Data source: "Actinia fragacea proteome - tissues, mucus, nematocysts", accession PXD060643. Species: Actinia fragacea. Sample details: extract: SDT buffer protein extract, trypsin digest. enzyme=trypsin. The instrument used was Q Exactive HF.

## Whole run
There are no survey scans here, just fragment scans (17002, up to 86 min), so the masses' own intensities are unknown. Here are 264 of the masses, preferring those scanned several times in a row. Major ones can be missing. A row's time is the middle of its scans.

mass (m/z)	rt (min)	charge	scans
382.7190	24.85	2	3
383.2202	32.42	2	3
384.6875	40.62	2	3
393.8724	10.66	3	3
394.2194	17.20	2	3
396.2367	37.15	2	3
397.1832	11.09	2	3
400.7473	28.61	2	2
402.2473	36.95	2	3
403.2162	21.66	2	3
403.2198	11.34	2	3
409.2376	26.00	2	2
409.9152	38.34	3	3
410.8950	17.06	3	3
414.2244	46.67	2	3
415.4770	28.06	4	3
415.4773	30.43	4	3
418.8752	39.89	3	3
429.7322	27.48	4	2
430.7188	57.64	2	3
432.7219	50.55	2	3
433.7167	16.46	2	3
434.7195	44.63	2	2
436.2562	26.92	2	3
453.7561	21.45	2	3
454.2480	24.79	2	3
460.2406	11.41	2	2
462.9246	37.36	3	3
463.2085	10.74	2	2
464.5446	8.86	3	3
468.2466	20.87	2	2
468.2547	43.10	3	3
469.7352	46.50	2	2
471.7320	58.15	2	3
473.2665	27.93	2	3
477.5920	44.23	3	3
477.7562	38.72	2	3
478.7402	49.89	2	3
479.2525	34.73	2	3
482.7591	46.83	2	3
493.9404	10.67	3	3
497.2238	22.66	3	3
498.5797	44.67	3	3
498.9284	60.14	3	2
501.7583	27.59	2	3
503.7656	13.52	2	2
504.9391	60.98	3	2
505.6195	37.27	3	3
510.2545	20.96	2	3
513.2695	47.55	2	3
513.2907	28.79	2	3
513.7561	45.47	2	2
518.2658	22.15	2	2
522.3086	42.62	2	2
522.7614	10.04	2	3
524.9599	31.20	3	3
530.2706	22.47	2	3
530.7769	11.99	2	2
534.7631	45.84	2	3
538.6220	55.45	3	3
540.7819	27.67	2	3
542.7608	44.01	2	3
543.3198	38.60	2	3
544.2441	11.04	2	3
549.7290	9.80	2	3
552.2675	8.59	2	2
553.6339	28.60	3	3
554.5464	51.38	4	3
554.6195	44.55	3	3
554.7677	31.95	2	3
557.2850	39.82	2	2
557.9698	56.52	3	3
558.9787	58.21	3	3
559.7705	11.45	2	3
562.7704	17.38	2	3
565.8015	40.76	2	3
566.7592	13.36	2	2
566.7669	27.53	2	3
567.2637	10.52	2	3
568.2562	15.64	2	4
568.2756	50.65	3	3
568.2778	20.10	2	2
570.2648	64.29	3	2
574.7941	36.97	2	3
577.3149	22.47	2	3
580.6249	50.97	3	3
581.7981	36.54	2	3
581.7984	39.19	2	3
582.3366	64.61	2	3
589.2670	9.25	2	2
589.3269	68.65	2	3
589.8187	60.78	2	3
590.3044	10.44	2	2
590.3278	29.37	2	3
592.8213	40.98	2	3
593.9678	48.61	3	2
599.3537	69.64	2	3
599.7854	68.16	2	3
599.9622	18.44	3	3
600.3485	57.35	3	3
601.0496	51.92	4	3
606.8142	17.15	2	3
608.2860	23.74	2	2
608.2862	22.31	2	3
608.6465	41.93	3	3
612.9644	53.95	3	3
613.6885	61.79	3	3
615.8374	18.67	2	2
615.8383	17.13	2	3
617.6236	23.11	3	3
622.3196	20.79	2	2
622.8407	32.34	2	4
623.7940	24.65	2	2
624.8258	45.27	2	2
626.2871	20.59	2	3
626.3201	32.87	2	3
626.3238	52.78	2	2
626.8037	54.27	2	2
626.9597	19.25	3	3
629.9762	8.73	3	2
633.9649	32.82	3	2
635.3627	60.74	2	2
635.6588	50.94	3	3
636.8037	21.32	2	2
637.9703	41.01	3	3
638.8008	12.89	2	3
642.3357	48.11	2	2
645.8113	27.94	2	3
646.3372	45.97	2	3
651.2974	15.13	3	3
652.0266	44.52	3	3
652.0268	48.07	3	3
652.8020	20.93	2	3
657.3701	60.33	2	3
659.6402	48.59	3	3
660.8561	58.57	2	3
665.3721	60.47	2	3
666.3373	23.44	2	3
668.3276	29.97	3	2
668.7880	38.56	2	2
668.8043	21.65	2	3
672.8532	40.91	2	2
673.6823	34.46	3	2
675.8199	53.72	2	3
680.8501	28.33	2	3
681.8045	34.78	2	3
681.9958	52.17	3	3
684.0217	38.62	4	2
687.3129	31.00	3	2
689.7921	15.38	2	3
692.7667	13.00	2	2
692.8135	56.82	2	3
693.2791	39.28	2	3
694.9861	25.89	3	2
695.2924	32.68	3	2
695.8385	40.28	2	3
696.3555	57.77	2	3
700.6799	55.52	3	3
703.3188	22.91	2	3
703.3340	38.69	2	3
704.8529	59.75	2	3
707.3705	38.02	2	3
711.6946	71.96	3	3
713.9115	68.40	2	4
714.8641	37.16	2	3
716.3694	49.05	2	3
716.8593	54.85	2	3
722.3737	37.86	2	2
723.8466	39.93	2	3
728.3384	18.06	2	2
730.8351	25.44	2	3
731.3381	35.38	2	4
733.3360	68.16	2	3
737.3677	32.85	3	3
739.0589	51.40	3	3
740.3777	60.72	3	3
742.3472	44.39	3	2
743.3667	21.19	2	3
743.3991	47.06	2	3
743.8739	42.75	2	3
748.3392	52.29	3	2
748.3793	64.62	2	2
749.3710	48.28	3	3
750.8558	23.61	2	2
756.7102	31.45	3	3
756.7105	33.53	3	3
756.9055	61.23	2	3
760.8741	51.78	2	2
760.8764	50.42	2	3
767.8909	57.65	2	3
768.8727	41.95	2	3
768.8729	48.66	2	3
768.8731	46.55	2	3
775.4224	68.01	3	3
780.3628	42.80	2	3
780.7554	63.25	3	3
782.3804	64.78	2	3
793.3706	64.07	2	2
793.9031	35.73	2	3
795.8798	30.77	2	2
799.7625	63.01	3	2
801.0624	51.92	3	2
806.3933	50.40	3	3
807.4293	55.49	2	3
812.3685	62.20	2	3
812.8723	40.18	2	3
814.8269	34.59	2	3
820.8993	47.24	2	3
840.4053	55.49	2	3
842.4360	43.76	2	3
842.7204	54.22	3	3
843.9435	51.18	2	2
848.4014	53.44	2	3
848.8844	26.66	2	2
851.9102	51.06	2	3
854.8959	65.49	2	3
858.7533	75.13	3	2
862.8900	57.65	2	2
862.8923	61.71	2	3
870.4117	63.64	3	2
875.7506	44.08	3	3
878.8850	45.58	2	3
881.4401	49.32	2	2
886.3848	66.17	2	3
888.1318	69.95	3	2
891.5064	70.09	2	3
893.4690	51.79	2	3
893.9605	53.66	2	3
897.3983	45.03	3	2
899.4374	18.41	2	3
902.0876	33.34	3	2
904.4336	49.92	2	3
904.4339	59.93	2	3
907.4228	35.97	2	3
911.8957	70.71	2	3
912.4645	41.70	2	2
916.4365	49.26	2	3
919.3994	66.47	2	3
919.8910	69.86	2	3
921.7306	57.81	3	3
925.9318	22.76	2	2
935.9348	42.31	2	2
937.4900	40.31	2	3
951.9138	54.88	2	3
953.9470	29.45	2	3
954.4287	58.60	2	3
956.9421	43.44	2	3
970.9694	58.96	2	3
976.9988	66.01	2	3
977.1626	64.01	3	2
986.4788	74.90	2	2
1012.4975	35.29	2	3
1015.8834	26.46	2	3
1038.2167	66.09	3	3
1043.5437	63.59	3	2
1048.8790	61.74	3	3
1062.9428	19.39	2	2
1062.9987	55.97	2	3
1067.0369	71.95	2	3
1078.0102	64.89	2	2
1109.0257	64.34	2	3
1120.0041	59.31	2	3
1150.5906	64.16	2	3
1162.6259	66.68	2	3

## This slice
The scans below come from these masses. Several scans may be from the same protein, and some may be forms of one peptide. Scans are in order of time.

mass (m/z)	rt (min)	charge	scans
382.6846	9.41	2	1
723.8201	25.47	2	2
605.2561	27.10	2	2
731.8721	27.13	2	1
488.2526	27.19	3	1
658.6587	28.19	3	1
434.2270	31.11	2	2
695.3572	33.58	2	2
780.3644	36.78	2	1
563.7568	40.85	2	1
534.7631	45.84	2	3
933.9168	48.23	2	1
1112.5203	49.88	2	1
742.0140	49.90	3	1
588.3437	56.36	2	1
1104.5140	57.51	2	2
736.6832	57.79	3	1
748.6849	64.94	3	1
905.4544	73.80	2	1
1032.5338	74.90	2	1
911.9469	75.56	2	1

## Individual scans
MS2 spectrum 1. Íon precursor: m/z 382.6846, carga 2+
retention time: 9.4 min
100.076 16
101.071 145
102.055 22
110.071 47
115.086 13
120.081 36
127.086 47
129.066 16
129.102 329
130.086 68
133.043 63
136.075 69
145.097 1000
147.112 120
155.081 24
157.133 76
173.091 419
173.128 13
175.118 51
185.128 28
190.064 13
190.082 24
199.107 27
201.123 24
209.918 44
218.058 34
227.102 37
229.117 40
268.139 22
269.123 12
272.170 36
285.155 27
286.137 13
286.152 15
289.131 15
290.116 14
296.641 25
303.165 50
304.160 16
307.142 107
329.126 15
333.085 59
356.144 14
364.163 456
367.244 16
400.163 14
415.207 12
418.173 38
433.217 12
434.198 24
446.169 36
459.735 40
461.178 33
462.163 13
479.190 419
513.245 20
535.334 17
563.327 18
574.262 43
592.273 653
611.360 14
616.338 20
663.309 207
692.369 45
Matched peaks: y1 (147.112) | y2 (307.142) | y3 (364.163) | y4 (479.190) | y5 (592.273) | y5^2 (296.641) | y6 (663.309) | b2 (173.091) | y1-18 (129.102) | y1-17 (130.086) | y2-18 (289.131) | y2-17 (290.116) | y4-18 (461.178) | y4-17 (462.163) | y5-18 (574.262) | b2-18 (155.081) | a2 (145.097) | int AL-28 (157.133) | int AL (185.128) | int GC[Carbamidomethyl]-28 (190.064) | int LD-28 (201.123) | int GC[Carbamidomethyl] (218.058) | int LD (229.117) | int LDG (286.137) | int DGC[Carbamidomethyl] (333.085) | int LDGC[Carbamidomethyl] (446.169) | immonium C(cam) (133.043)
Matches:
1. TALDGC[Carbamidomethyl]K (99%)
Protein: ZP domain-containing protein-like (LOC116286477, A0A6P8H8V9, Actinia tenebrosa)

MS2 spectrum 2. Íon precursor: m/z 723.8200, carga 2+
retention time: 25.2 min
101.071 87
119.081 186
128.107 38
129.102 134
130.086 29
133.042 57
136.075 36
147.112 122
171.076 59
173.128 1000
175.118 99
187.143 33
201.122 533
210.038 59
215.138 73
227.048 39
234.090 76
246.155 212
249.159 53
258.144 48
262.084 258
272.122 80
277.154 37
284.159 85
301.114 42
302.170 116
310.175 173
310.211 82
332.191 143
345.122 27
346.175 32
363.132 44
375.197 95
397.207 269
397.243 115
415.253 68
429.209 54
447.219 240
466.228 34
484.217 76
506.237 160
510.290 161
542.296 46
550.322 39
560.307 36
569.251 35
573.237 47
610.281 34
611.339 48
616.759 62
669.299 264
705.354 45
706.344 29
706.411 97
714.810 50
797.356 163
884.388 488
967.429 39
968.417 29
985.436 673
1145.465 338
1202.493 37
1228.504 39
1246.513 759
Matched peaks: y1 (175.118) | y2 (246.155) | y3 (375.197) | y4 (506.237) | y5 (669.299) | y6 (797.356) | y7 (884.388) | y8 (985.436) | y9 (1145.465) | y9^2 (573.237) | y10 (1246.513) | b2 (201.122) | b3 (302.170) | y8-18 (967.429) | y8-17 (968.417) | y8-18^2 (484.217) | y10-18 (1228.504) | b3-18 (284.159) | a2 (173.128) | precursor-18^2 (714.810) | int TC[Carbamidomethyl]-28 (234.090) | int TC[Carbamidomethyl] (262.084) | int TC[Carbamidomethyl]T-18 (345.122) | int TC[Carbamidomethyl]T (363.132) | immonium Q (101.071) | immonium C(cam) (133.042) | immonium Y (136.075)
Matches:
1. TVTC[Carbamidomethyl]TSQYMEAR (99%)
Protein: ZP domain-containing protein-like (LOC116286477, A0A6P8H8V9, Actinia tenebrosa)

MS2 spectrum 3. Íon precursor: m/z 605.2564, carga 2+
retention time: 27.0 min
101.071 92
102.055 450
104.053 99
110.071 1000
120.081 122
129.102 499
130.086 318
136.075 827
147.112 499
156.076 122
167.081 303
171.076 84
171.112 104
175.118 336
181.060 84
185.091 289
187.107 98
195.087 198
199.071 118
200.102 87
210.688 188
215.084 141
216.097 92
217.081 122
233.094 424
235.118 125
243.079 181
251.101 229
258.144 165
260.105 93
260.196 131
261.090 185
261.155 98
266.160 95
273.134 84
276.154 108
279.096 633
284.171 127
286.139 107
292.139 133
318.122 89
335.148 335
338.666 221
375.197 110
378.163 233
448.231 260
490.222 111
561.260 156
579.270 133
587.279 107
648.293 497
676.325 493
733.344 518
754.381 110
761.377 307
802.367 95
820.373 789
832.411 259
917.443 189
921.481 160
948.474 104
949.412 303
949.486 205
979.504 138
Matched peaks: y1 (175.118) | y2 (335.148) | y3 (448.231) | y4 (579.270) | y5 (676.325) | y5^2 (338.666) | y6 (733.344) | y7 (820.373) | y8 (949.412) | b2 (261.090) | y2-17 (318.122) | y4-18 (561.260) | y7-18 (802.367) | b2-18 (243.079) | a1 (102.055) | a2 (233.094) | immonium M (104.053)
Matches:
1. EMESGPMIC[Carbamidomethyl]R (99%)
Protein: Zinc finger CCCH domain-containing protein 10-like (LOC116289440, A0A6P8HAU5, Actinia tenebrosa)

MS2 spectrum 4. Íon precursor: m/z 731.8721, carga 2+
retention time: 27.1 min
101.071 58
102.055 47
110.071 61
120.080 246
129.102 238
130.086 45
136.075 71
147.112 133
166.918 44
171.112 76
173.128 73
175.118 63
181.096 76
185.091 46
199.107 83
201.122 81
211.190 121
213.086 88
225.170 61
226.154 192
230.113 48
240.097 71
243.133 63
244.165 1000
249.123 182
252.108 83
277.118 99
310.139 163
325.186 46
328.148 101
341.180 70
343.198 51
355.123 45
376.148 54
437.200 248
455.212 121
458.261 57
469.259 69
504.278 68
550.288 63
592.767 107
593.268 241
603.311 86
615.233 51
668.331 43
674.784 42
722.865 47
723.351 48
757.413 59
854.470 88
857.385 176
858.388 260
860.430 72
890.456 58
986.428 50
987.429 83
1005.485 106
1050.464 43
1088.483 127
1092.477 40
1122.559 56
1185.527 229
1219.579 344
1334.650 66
Matched peaks: y1 (147.112) | y2 (244.165) | y4 (458.261) | y8 (860.430) | y10 (1122.559) | y12 (1334.650) | b2 (226.154) | b3 (341.180) | b5 (603.311) | b8 (890.456) | b9 (1005.485) | b11 (1219.579) | y1-18 (129.102) | y1-17 (130.086) | precursor-18^2 (722.865) | int PDY (376.148) | immonium Y (136.075)
Matches:
1. KPDYVSTVDVDPK (99%)
Protein: Methanethiol oxidase (LOC116301526, A0A6P8IIG1, Actinia tenebrosa)

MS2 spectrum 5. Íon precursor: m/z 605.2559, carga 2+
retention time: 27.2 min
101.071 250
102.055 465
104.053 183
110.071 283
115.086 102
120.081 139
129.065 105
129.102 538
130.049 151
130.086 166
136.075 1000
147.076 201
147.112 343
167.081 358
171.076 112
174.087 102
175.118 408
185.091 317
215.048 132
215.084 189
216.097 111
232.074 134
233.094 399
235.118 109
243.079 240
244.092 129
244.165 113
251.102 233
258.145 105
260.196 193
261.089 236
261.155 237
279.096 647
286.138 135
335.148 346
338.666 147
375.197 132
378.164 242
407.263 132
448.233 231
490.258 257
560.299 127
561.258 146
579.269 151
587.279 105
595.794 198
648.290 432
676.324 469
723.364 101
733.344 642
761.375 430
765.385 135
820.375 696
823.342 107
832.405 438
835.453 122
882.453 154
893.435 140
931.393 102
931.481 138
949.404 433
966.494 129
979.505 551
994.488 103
Same precursor as scan 3 and at about the same time. The peaks in common include scan 3's y1, y2, y3, y4, y5, y5^2, y6 and y7.
Matched peaks: y1 (175.118) | y2 (335.148) | y3 (448.233) | y4 (579.269) | y5 (676.324) | y5^2 (338.666) | y6 (733.344) | y7 (820.375) | b2 (261.089) | y4-18 (561.258) | b2-18 (243.079) | a1 (102.055) | a2 (233.094) | immonium M (104.053)
Matches:
1. EMESGPMIC[Carbamidomethyl]R (99%)
Protein: Zinc finger CCCH domain-containing protein 10-like (LOC116289440, A0A6P8HAU5, Actinia tenebrosa)

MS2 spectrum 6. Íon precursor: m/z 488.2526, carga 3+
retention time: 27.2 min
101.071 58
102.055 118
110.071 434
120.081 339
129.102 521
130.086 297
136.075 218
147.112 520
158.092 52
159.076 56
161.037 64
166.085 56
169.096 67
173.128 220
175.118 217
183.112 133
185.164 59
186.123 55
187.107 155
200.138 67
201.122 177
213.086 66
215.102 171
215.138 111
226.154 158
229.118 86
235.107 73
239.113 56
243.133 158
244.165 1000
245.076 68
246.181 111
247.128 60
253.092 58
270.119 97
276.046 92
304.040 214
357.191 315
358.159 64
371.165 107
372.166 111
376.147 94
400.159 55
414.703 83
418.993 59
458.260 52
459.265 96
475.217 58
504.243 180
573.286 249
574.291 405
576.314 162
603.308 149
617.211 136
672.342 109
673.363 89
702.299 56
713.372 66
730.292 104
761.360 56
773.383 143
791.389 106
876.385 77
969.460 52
The same neutral mass as scan 4, in a different charge state and at about the same time. The peaks in common include scan 4's b2, b5, y1, y2 and y4.
Matched peaks: y1 (147.112) | y2 (244.165) | y4 (458.260) | y5 (573.286) | b2 (226.154) | b4 (504.243) | b5 (603.308) | b7 (791.389) | y1-18 (129.102) | y1-17 (130.086) | b7-18 (773.383) | int PDY (376.147) | int PDYV (475.217) | immonium Y (136.075)
Matches:
1. KPDYVSTVDVDPK (99%)
Protein: Methanethiol oxidase (LOC116301526, A0A6P8IIG1, Actinia tenebrosa)

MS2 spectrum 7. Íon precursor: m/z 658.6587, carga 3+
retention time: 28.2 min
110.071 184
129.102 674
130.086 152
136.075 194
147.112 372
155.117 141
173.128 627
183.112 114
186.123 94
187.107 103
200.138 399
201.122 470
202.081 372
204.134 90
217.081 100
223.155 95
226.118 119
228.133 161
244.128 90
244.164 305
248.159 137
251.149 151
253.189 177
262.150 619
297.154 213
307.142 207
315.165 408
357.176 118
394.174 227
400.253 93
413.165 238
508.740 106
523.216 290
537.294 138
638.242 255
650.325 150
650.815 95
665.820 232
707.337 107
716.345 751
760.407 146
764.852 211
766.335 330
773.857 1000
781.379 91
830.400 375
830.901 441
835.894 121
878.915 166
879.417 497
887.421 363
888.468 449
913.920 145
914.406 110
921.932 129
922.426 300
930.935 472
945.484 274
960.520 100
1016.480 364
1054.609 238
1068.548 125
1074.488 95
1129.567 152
Matched peaks: no ion series assigned
Matches: no confident match

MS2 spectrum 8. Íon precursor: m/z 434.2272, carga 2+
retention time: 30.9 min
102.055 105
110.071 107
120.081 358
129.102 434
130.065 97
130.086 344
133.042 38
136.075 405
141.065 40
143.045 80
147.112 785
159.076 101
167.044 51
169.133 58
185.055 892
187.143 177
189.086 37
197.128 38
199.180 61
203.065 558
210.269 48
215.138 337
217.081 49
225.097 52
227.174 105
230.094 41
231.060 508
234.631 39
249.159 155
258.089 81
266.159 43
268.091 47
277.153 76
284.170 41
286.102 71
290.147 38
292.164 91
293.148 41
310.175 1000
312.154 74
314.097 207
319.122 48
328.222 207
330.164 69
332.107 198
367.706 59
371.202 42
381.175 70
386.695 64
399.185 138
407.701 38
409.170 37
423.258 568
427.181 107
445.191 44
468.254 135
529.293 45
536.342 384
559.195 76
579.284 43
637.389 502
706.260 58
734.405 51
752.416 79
Matched peaks: y1 (147.112) | y2 (310.175) | y3 (423.258) | y4 (536.342) | y5 (637.389) | y6 (752.416) | b2 (231.060) | b3 (332.107) | b4 (445.191) | y1-18 (129.102) | y1-17 (130.086) | y2-18 (292.164) | y2-17 (293.148) | y6-18 (734.405) | y6-18^2 (367.706) | b3-18 (314.097) | b4-18 (427.181) | a2 (203.065) | int TL-28 (187.143) | int DT-28 (189.086) | int TL-18 (197.128) | int LL-28 (199.180) | int TL (215.138) | int DT (217.081) | int LL (227.174) | int LY-28 (249.159) | int LY (277.153) | int DTL-18 (312.154) | int TLL (328.222) | int DTL (330.164) | immonium Y (136.075)
Matches:
1. DDTLLYK (99%)
Protein: ZP domain-containing protein-like (LOC116286477, A0A6P8H8V9, Actinia tenebrosa)

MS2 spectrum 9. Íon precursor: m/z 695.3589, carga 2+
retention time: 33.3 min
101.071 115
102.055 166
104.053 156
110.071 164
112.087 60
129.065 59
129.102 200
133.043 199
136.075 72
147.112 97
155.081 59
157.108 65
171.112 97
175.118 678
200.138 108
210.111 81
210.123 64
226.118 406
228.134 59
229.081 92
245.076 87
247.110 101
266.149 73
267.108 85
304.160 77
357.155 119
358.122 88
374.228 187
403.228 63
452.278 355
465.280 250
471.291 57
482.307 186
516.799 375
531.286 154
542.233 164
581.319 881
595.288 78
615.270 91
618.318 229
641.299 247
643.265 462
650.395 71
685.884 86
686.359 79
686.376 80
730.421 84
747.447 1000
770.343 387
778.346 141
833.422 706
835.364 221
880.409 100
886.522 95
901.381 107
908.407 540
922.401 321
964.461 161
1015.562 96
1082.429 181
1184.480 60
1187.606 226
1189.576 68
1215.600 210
Matched peaks: y1 (175.118) | y4 (482.307) | y6 (650.395) | y7 (747.447) | y7^2 (374.228) | y8^2 (452.278) | y9^2 (516.799) | y10^2 (581.319) | b2 (229.081) | b3 (358.122) | b5 (643.265) | b8 (908.407) | b11 (1215.600) | y1-18 (157.108) | y4-17 (465.280) | y7-17 (730.421) | y8-17 (886.522) | y9-17 (1015.562) | a5 (615.270) | a8 (880.409) | a11 (1187.606) | int DE (245.076) | int PPA (266.149) | immonium E (102.055) | immonium R-17 (112.087)
Matches:
1. [Acetyl]-ADEERPPAPPLR (99%)
Protein: non-specific serine/threonine protein kinase (LOC116290823, A0A6P8HDN0, Actinia tenebrosa)
Probably co-isolated: HEFQVEMTC[Carbamidomethyl]SGC[Carbamidomethyl]SGAVER, 3+, precursor 695.29. Ions: b2 (267.108) | y2 (304.160) | y3 (403.228) | y5 (531.286) | b4 (542.233) | y6 (618.318) | b5 (641.299) | b6 (770.343) | y7 (778.346) | y8 (835.364) | b7 (901.381) | y9 (922.401) | y10 (1082.429)

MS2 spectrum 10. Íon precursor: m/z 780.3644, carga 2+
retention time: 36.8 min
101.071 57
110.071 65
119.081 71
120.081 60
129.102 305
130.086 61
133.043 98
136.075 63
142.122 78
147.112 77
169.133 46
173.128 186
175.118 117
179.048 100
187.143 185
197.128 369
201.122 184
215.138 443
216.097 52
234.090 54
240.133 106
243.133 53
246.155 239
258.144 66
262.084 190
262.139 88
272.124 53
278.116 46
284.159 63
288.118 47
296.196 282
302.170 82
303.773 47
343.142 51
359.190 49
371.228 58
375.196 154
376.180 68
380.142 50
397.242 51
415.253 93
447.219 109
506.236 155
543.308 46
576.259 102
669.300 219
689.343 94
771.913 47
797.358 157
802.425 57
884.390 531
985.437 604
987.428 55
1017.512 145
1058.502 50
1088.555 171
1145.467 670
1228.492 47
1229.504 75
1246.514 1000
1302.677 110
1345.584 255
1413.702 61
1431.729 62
Relative to scan 2, this peptide measures about 113.09 Da heavier. Recurring here: scan 2's y3, y4, y5, y6, y7, y8, y9 and y10. Moved by the same mass: that scan's b3 to 415.253 (b4 here).
Matched peaks: y1 (175.118) | y2 (246.155) | y3 (375.196) | y4 (506.236) | y5 (669.300) | y6 (797.358) | y7 (884.390) | y8 (985.437) | y9 (1145.467) | y10 (1246.514) | y11 (1345.584) | b2 (215.138) | b4 (415.253) | b2-18 (197.128) | b3-18 (296.196) | b4-18 (397.242) | a2 (187.143) | int TV-28 (173.128) | int TV (201.122) | int SQ (216.097) | int TC[Carbamidomethyl]-28 (234.090) | int TC[Carbamidomethyl] (262.084) | int TVT-18 (284.159) | int TVT (302.170) | immonium Q (101.071) | immonium C(cam) (133.043) | immonium Y (136.075)
Matches:
1. LTVTC[Carbamidomethyl]TSQYMEAR (99%)
Protein: ZP domain-containing protein-like (LOC116286477, A0A6P8H8V9, Actinia tenebrosa)

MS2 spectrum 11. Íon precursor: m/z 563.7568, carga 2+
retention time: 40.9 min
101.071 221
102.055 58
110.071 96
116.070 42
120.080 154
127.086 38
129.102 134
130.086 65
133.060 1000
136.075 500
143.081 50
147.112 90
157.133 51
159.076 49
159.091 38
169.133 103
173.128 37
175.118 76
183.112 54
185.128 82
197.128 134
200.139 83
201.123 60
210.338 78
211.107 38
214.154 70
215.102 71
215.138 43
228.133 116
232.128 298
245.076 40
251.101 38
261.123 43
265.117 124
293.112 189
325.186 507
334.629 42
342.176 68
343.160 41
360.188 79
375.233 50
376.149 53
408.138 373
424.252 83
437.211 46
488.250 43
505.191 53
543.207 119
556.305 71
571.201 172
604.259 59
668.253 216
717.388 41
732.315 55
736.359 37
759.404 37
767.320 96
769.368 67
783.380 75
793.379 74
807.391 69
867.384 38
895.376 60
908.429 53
Matched peaks: y1 (133.060) | y2 (232.128) | y3 (360.188) | y5 (556.305) | b2 (293.112) | b3 (408.138) | b4 (571.201) | b5 (668.253) | b6 (767.320) | b7 (895.376) | y2-17 (215.102) | y3-18 (342.176) | y3-17 (343.160) | a2 (265.117) | a4 (543.207) | a7 (867.384) | int PV-28 (169.133) | int PV (197.128) | int VQ-28 (200.139) | int VQ (228.133) | int ED (245.076) | int YP (261.123) | int PVQ (325.186) | int DYP (376.149) | int PVQV (424.252) | int YPVQ (488.250) | int EDYP (505.191) | immonium Q (101.071) | immonium E (102.055) | immonium Y (136.075)
Matches:
1. YEDYPVQVN (99%)
Protein: ZP domain-containing protein-like (LOC116286477, A0A6P8H8V9, Actinia tenebrosa)

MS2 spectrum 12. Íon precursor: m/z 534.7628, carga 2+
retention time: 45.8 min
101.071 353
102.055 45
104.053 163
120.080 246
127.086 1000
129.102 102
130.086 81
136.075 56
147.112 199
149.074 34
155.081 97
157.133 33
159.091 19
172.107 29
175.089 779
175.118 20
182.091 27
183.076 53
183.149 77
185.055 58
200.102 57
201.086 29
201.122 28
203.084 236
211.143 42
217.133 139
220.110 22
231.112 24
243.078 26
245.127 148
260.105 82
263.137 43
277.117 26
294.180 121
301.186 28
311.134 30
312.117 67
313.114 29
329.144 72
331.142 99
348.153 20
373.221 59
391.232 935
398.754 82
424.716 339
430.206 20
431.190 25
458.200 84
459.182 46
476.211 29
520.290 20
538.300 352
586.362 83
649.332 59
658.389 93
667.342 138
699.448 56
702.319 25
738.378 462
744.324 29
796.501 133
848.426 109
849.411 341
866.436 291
Matched peaks: y1 (147.112) | y2 (294.180) | y3 (391.232) | y4 (538.300) | y5 (667.342) | y6 (738.378) | y7 (866.436) | b2 (203.084) | b3 (331.142) | y1-18 (129.102) | y1-17 (130.086) | y3-18 (373.221) | y4-18 (520.290) | y5-18 (649.332) | y7-18 (848.426) | y7-17 (849.411) | y7-18^2 (424.716) | a2 (175.089) | int QA-28 (172.107) | int AE-18 (183.076) | int QA (200.102) | int AE (201.086) | int FP-28 (217.133) | int FP (245.127) | int MQ (260.105) | int EF (277.117) | int QAE-18 (311.134) | int QAE (329.144) | int AEF (348.153) | int QAEF (476.211) | immonium Q (101.071) | immonium E (102.055) | immonium M (104.053) | immonium F (120.080)
Matches:
1. AMQAEFPFK (99%)
Protein: ZP domain-containing protein-like (LOC116286477, A0A6P8H8V9, Actinia tenebrosa)

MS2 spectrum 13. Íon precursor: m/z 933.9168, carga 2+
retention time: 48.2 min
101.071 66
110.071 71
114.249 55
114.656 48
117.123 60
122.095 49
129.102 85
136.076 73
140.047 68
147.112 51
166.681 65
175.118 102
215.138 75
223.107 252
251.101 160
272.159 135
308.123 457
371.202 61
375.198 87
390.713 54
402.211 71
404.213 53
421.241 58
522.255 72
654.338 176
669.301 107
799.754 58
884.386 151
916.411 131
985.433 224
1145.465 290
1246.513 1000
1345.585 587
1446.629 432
Compared with scan 10, the neutral mass is about 307.10 Da heavier. The peaks in common include that scan's y1, y3, y5, y7, y8, y9, y10 and y11. Shifted by that mass: scan 10's b2 to 522.255 (b5 here).
Matched peaks: y1 (175.118) | y3 (375.198) | y5 (669.301) | y7 (884.386) | y8 (985.433) | y9 (1145.465) | y10 (1246.513) | y11 (1345.585) | y12 (1446.629) | b2 (251.101) | b3 (308.123) | b5 (522.255) | a2 (223.107) | int LT (215.138) | int GLT (272.159) | immonium Q (101.071) | immonium Y (136.076)
Matches:
1. SYGLTVTC[Carbamidomethyl]TSQYMEAR (90%)
Protein: ZP domain-containing protein-like (LOC116286477, A0A6P8H8V9, Actinia tenebrosa)

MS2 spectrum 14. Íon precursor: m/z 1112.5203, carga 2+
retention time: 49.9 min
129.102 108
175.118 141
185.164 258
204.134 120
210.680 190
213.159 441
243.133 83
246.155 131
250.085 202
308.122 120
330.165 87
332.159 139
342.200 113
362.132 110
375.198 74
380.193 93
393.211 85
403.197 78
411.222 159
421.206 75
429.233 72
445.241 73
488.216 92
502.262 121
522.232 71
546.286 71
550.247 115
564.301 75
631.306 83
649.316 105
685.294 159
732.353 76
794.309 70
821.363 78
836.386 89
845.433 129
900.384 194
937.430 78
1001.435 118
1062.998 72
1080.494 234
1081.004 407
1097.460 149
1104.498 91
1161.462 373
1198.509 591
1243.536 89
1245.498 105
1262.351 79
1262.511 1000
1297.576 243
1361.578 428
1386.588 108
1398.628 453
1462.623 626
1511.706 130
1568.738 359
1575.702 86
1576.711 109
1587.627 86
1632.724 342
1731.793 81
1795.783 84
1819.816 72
Compared with scan 10, the neutral mass is about 664.31 Da heavier. Shared peaks include that scan's y1, y2 and y3.
Matched peaks: y1 (175.118) | y2 (246.155) | y3 (375.198) | y4 (522.232) | y5 (685.294) | y7 (900.384) | y8 (1001.435) | y9 (1161.462) | y10 (1262.511) | y11 (1361.578) | y12 (1462.623) | y13 (1575.702) | y14 (1632.724) | y15 (1795.783) | b2 (213.159) | b3 (342.200) | b4 (429.233) | b6 (649.316) | y7-64 (836.386) | y8-64 (937.430) | y9-64 (1097.460) | y10-64 (1198.509) | y11-64 (1297.576) | y12-64 (1398.628) | y13-64 (1511.706) | y14-64 (1568.738) | y15-64 (1731.793) | b4-18 (411.222) | b6-18 (631.306) | b8-18 (845.433) | a2 (185.164) | int LE (243.133) | int SYG (308.122) | int LES (330.165) | int SYGL (421.206) | y13 iso1 (1576.711)
Matches:
1. VLESYGLTVTC[Carbamidomethyl]TSQYM[Oxidation]EAR (99%)
Protein: ZP domain-containing protein-like (LOC116286477, A0A6P8H8V9, Actinia tenebrosa)

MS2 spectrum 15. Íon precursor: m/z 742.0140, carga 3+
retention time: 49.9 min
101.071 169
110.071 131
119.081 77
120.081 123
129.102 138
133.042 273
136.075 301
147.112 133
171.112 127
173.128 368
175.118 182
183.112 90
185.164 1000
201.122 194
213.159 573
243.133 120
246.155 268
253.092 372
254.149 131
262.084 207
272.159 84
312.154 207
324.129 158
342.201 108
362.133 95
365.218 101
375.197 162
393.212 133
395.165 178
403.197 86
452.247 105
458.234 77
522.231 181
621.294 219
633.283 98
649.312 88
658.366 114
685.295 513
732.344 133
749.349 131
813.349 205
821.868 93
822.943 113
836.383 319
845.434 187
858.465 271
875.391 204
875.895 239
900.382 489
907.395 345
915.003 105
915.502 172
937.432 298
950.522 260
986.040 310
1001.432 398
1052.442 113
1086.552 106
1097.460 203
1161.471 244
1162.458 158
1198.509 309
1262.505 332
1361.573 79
The same neutral mass as scan 14, in a different charge state and at about the same time. Shared peaks include scan 14's y3, y4, y5, y7, y8, y9, y10 and y11.
Matched peaks: y1 (175.118) | y2 (246.155) | y3 (375.197) | y4 (522.231) | y5 (685.295) | y6 (813.349) | y7 (900.382) | y8 (1001.432) | y9 (1161.471) | y10 (1262.505) | y11 (1361.573) | b2 (213.159) | b3 (342.201) | b6 (649.312) | y4-64 (458.234) | y5-64 (621.294) | y6-64 (749.349) | y7-64 (836.383) | y8-64 (937.432) | y9-64 (1097.460) | y10-64 (1198.509) | b8-18 (845.434) | a2 (185.164) | int GLT-18 (254.149) | int GLT (272.159) | immonium Q (101.071) | immonium C(cam) (133.042) | immonium Y (136.075)
Matches:
1. VLESYGLTVTC[Carbamidomethyl]TSQYM[Oxidation]EAR (99%)
Protein: ZP domain-containing protein-like (LOC116286477, A0A6P8H8V9, Actinia tenebrosa)

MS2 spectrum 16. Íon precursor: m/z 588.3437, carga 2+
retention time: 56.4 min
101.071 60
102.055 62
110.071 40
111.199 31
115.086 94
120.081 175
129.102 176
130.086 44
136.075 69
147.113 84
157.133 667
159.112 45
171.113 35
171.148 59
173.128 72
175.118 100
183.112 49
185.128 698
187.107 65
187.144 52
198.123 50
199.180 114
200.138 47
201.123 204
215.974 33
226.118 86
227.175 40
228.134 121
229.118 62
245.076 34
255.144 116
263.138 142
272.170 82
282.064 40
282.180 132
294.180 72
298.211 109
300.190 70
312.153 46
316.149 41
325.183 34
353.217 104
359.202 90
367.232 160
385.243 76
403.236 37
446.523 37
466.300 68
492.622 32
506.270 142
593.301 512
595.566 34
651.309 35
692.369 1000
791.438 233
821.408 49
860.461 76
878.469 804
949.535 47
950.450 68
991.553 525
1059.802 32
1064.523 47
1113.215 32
Matched peaks: y1 (175.118) | y2 (272.170) | y3 (359.202) | y4 (506.270) | y5 (593.301) | y6 (692.369) | y7 (791.438) | y8 (878.469) | y9 (991.553) | b2 (185.128) | b3 (298.211) | b4 (385.243) | y2-17 (255.144) | y8-18 (860.461) | b4-18 (367.232) | b5-18 (466.300) | a2 (157.133) | int SV-28 (159.112) | int LS-28 (173.128) | int LS-18 (183.112) | int SV (187.107) | int IL-28 (199.180) | int LS (201.123) | int IL (227.175) | int LSV-18 (282.180) | int LSV (300.190) | immonium F (120.081)
Matches:
1. AILSVVSFSPR (99%)
Protein: ZP domain-containing protein-like (LOC116286477, A0A6P8H8V9, Actinia tenebrosa)

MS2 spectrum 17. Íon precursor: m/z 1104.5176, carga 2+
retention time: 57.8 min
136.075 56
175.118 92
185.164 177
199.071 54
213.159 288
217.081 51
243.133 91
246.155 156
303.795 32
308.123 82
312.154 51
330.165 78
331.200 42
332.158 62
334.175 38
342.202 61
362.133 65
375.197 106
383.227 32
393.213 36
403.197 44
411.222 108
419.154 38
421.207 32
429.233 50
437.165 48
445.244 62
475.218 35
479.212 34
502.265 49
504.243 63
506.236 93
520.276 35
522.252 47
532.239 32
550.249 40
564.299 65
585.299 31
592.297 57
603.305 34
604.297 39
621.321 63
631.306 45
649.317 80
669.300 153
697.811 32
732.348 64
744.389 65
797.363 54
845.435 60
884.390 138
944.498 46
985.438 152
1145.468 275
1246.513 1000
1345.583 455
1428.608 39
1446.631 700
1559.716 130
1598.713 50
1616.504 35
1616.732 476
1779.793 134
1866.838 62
Compared with scan 15, this peptide measures about 16.00 Da lighter. Recurring here: that scan's b2, b3, b6, y1, y2 and y3. Moved by the same mass: that scan's y4 to 506.236, y5 to 669.300, y6 to 797.363, y7 to 884.390, y8 to 985.438.
Matched peaks: y1 (175.118) | y2 (246.155) | y3 (375.197) | y4 (506.236) | y5 (669.300) | y6 (797.363) | y7 (884.390) | y8 (985.438) | y9 (1145.468) | y10 (1246.513) | y11 (1345.583) | y12 (1446.631) | y13 (1559.716) | y14 (1616.732) | y15 (1779.793) | y16 (1866.838) | b2 (213.159) | b3 (342.202) | b4 (429.233) | b5 (592.297) | b6 (649.317) | y12-18 (1428.608) | y14-18 (1598.713) | b4-18 (411.222) | b6-18 (631.306) | b7-18 (744.389) | b8-18 (845.435) | b9-18 (944.498) | a2 (185.164) | a5 (564.299) | a6 (621.321) | int ES-18 (199.071) | int ES (217.081) | int LE (243.133) | int SYG (308.123) | int LES-18 (312.154) | int LES (330.165) | int YGL (334.175) | int SYGL (421.207) | int ESYG (437.165) | immonium Y (136.075)
Matches:
1. VLESYGLTVTC[Carbamidomethyl]TSQYMEAR (99%)
Protein: ZP domain-containing protein-like (LOC116286477, A0A6P8H8V9, Actinia tenebrosa)

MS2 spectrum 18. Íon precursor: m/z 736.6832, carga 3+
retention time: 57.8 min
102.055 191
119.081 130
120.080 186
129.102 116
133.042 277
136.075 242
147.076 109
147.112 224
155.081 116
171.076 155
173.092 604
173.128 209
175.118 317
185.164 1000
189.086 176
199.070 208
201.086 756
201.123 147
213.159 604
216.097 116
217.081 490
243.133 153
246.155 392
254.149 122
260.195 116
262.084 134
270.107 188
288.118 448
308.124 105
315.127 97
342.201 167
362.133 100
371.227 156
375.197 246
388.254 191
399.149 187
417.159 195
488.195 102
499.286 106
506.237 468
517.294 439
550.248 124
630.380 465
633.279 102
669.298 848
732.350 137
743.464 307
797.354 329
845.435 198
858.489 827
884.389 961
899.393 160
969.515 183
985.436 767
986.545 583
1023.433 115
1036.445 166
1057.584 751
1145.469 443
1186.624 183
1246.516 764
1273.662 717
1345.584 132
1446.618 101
The same neutral mass as scan 17, at another charge and at about the same time. Shared peaks include scan 17's y5, y6, y7, y8, y9, y10, y11 and y12.
Matched peaks: y1 (175.118) | y2 (246.155) | y3 (375.197) | y4 (506.237) | y5 (669.298) | y6 (797.354) | y7 (884.389) | y8 (985.436) | y9 (1145.469) | y10 (1246.516) | y11 (1345.584) | y12 (1446.618) | b2 (213.159) | b3 (342.201) | b8-18 (845.435) | a2 (185.164) | int TS-18 (171.076) | int EA-28 (173.092) | int TV-28 (173.128) | int TS (189.086) | int ES-18 (199.070) | int EA (201.086) | int TV (201.123) | int SQ (216.097) | int ES (217.081) | int LE (243.133) | int TC[Carbamidomethyl] (262.084) | int SYG (308.124) | int GLTV (371.227) | immonium E (102.055) | immonium C(cam) (133.042) | immonium Y (136.075)
Matches:
1. VLESYGLTVTC[Carbamidomethyl]TSQYMEAR (99%)
Protein: ZP domain-containing protein-like (LOC116286477, A0A6P8H8V9, Actinia tenebrosa)

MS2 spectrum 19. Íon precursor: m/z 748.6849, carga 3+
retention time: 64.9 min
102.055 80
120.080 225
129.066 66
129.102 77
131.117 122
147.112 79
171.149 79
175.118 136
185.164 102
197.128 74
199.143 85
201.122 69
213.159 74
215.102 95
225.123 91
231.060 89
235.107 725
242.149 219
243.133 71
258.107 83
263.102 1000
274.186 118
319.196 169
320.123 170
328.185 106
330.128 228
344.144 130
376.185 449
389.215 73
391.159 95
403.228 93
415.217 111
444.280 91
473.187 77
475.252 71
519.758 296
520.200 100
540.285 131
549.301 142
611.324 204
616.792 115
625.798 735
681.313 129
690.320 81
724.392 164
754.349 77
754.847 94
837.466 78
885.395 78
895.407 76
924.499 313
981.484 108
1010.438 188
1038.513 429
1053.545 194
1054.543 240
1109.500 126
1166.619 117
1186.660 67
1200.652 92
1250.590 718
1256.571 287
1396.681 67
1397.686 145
Matched peaks: y1 (175.118) | y2 (274.186) | y3 (403.228) | y4 (540.285) | y5 (611.324) | y8 (981.484) | y9 (1038.513) | y9^2 (519.758) | y11 (1250.590) | y11^2 (625.798) | y12^2 (690.320) | y14^2 (754.349) | y16^2 (885.395) | b2 (263.102) | b3 (376.185) | b4 (475.252) | y11-18^2 (616.792) | y12-18^2 (681.313) | a2 (235.107) | int GA (129.066) | int LV-28 (185.164) | int LV (213.159) | int VD (215.102) | int GAE (258.107) | int DFG (320.123) | int LVD (328.185) | int DFGA (391.159) | immonium E (102.055) | immonium F (120.080) | y14^2 iso1 (754.847)
Matches:
1. DFLVDFGAEPDGPC[Carbamidomethyl]LAHEVR (99%)
Protein: Methanethiol oxidase (LOC116301526, A0A6P8IIG1, Actinia tenebrosa)

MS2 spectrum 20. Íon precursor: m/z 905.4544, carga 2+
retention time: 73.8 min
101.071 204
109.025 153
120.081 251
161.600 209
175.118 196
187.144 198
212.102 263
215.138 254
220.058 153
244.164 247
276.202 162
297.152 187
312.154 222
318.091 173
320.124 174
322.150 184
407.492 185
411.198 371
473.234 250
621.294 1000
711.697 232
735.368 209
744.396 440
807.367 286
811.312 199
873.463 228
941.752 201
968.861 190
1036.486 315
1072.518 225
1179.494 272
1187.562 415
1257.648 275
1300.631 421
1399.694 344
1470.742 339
Matched peaks: y9 (1072.518) | y10 (1187.562) | y11 (1300.631) | y12 (1399.694) | y13 (1470.742) | b2 (212.102) | b4 (411.198) | b3-18 (322.150) | int PQA (297.152) | immonium Q (101.071) | immonium F (120.081)
Matches:
1. NPQAVLDVLNFYDSSK (90%)
Protein: non-specific serine/threonine protein kinase (LOC116290823, A0A6P8HDN0, Actinia tenebrosa)

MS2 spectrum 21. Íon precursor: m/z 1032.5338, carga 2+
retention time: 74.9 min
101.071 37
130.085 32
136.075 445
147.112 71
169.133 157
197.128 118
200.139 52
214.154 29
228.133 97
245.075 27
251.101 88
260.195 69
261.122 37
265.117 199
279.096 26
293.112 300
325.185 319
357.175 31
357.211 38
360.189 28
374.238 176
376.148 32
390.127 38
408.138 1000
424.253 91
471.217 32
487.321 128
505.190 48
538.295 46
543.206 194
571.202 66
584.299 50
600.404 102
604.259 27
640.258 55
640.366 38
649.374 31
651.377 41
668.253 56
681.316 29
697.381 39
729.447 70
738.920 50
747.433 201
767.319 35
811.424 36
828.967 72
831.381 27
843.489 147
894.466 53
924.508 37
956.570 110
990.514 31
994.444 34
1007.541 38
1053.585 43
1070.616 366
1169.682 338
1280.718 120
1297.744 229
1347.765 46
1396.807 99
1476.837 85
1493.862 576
Compared with scan 11, the neutral mass is about 937.55 Da heavier. Shared peaks include scan 11's b2, b3, b4, b5 and b6. Moved by the same mass: scan 11's y1 to 1070.616 (y9 here), y2 to 1169.682 (y10 here), y3 to 1297.744 (y11 here), y5 to 1493.862 (y13 here).
Matched peaks: y1 (147.112) | y2 (260.195) | y3 (374.238) | y4 (487.321) | y5 (600.404) | y6 (729.447) | y7 (843.489) | y8 (956.570) | y9 (1070.616) | y10 (1169.682) | y11 (1297.744) | y11^2 (649.374) | y12 (1396.807) | y13 (1493.862) | y13^2 (747.433) | y14^2 (828.967) | b2 (293.112) | b3 (408.138) | b4 (571.202) | b5 (668.253) | b6 (767.319) | b8 (994.444) | y1-17 (130.085) | y3-17 (357.211) | y9-17 (1053.585) | y11-17 (1280.718) | y11-18^2 (640.366) | y13-17 (1476.837) | y13-17^2 (738.920) | b3-18 (390.127) | a2 (265.117) | a4 (543.206) | a5 (640.258) | int PV-28 (169.133) | int PV (197.128) | int VQ-28 (200.139) | int VQ (228.133) | int ED (245.075) | int DY-28 (251.101) | int YP (261.122) | int DY (279.096) | int PVQ (325.185) | int LNE (357.175) | int YPV (360.189) | int DYP (376.148) | int PVQV (424.253) | int NLNE (471.217) | int EDYP (505.190) | int PVQVN (538.295) | int PVQVNL (651.377) | immonium Q (101.071) | immonium Y (136.075)
Matches:
1. YEDYPVQVNLNELLNIK (99%)
Protein: ZP domain-containing protein-like (LOC116286477, A0A6P8H8V9, Actinia tenebrosa)

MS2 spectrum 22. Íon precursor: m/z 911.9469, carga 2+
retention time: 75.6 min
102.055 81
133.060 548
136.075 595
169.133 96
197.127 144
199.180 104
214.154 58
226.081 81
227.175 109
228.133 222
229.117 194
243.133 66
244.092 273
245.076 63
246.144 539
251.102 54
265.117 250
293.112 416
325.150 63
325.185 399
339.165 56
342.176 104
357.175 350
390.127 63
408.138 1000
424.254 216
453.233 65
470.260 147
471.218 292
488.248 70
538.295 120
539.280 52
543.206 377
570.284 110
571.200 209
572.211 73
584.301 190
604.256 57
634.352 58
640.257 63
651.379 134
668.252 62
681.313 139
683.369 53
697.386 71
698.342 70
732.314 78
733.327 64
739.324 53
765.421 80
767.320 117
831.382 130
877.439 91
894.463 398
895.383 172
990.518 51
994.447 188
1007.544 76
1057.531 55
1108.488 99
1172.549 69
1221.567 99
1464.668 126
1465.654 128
Relative to scan 21, the neutral mass is about 241.17 Da lighter. Shared peaks include scan 21's b2, b3, b4, b5, b6 and b8. Moved by the same mass: that scan's y3 to 133.060 (y1 here), y4 to 246.144 (y2 here).
Matched peaks: y1 (133.060) | y2 (246.144) | b2 (293.112) | b3 (408.138) | b4 (571.200) | b5 (668.252) | b6 (767.320) | b7 (895.383) | b8 (994.447) | b9 (1108.488) | b10 (1221.567) | b12 (1464.668) | y2-18 (228.133) | y2-17 (229.117) | y4-18 (470.260) | y5-18 (584.301) | y6-18 (697.386) | b3-18 (390.127) | a2 (265.117) | a4 (543.206) | a5 (640.257) | a6 (739.324) | int PV-28 (169.133) | int PV (197.127) | int LL-28 (199.180) | int NE-18 (226.081) | int LL (227.175) | int EL (243.133) | int NE (244.092) | int ED (245.076) | int PVQ (325.185) | int LNE-18 (339.165) | int QVN (342.176) | int LNE (357.175) | int PVQV (424.254) | int NLNE (471.218) | int YPVQ (488.248) | int PVQVN (538.295) | int PVQVNL (651.379) | immonium E (102.055) | immonium Y (136.075)
Matches:
1. YEDYPVQVNLNELLN (99%)
Protein: ZP domain-containing protein-like (LOC116286477, A0A6P8H8V9, Actinia tenebrosa)

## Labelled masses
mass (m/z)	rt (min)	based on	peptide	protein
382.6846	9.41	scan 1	TALDGC[Carbamidomethyl]K	ZP domain-containing protein-like (A0A6P8H8V9)
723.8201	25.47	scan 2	TVTC[Carbamidomethyl]TSQYMEAR	ZP domain-containing protein-like (A0A6P8H8V9)
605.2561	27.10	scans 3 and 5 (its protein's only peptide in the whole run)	EMESGPMIC[Carbamidomethyl]R	Zinc finger CCCH domain-containing protein 10-like (A0A6P8HAU5) (rests on one peptide)
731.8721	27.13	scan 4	KPDYVSTVDVDPK	Methanethiol oxidase (A0A6P8IIG1)
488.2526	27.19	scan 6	KPDYVSTVDVDPK	Methanethiol oxidase (A0A6P8IIG1)
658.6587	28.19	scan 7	unknown	-
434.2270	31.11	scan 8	DDTLLYK	ZP domain-containing protein-like (A0A6P8H8V9)
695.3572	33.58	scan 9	[Acetyl]-ADEERPPAPPLR	non-specific serine/threonine protein kinase (A0A6P8HDN0)
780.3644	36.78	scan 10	LTVTC[Carbamidomethyl]TSQYMEAR	ZP domain-containing protein-like (A0A6P8H8V9)
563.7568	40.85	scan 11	YEDYPVQVN	ZP domain-containing protein-like (A0A6P8H8V9)
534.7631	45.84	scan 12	AMQAEFPFK	ZP domain-containing protein-like (A0A6P8H8V9)
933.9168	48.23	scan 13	SYGLTVTC[Carbamidomethyl]TSQYMEAR	ZP domain-containing protein-like (A0A6P8H8V9)
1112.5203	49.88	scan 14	VLESYGLTVTC[Carbamidomethyl]TSQYM[Oxidation]EAR	ZP domain-containing protein-like (A0A6P8H8V9)
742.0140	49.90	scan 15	VLESYGLTVTC[Carbamidomethyl]TSQYM[Oxidation]EAR	ZP domain-containing protein-like (A0A6P8H8V9)
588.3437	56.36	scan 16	AILSVVSFSPR	ZP domain-containing protein-like (A0A6P8H8V9)
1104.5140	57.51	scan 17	VLESYGLTVTC[Carbamidomethyl]TSQYMEAR	ZP domain-containing protein-like (A0A6P8H8V9)
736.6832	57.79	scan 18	VLESYGLTVTC[Carbamidomethyl]TSQYMEAR	ZP domain-containing protein-like (A0A6P8H8V9)
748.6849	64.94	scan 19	DFLVDFGAEPDGPC[Carbamidomethyl]LAHEVR	Methanethiol oxidase (A0A6P8IIG1)
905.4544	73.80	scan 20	NPQAVLDVLNFYDSSK	non-specific serine/threonine protein kinase (A0A6P8HDN0)
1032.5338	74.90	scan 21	YEDYPVQVNLNELLNIK	ZP domain-containing protein-like (A0A6P8H8V9)
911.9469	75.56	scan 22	YEDYPVQVNLNELLN	ZP domain-containing protein-like (A0A6P8H8V9)

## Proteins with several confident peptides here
- Scans 1, 2, 8, 10, 11, 12, 13, 14, 15, 16, 17, 18, 21 and 22: 11 peptides of ZP domain-containing protein-like (LOC116286477, A0A6P8H8V9, Actinia tenebrosa). These scans cover residues 43-61, 96-102, 134-142, 149-159, 189-205 and 247-253 of its 392 residues.
- Scans 4, 6 and 19: 2 peptides of Methanethiol oxidase (LOC116301526, A0A6P8IIG1, Actinia tenebrosa). These scans cover residues 48-60 and 449-468 of its 480 residues.
- Scans 9 and 20: 2 peptides of non-specific serine/threonine protein kinase (LOC116290823, A0A6P8HDN0, Actinia tenebrosa). These scans cover residues 2-13 and 104-119 of its 303 residues.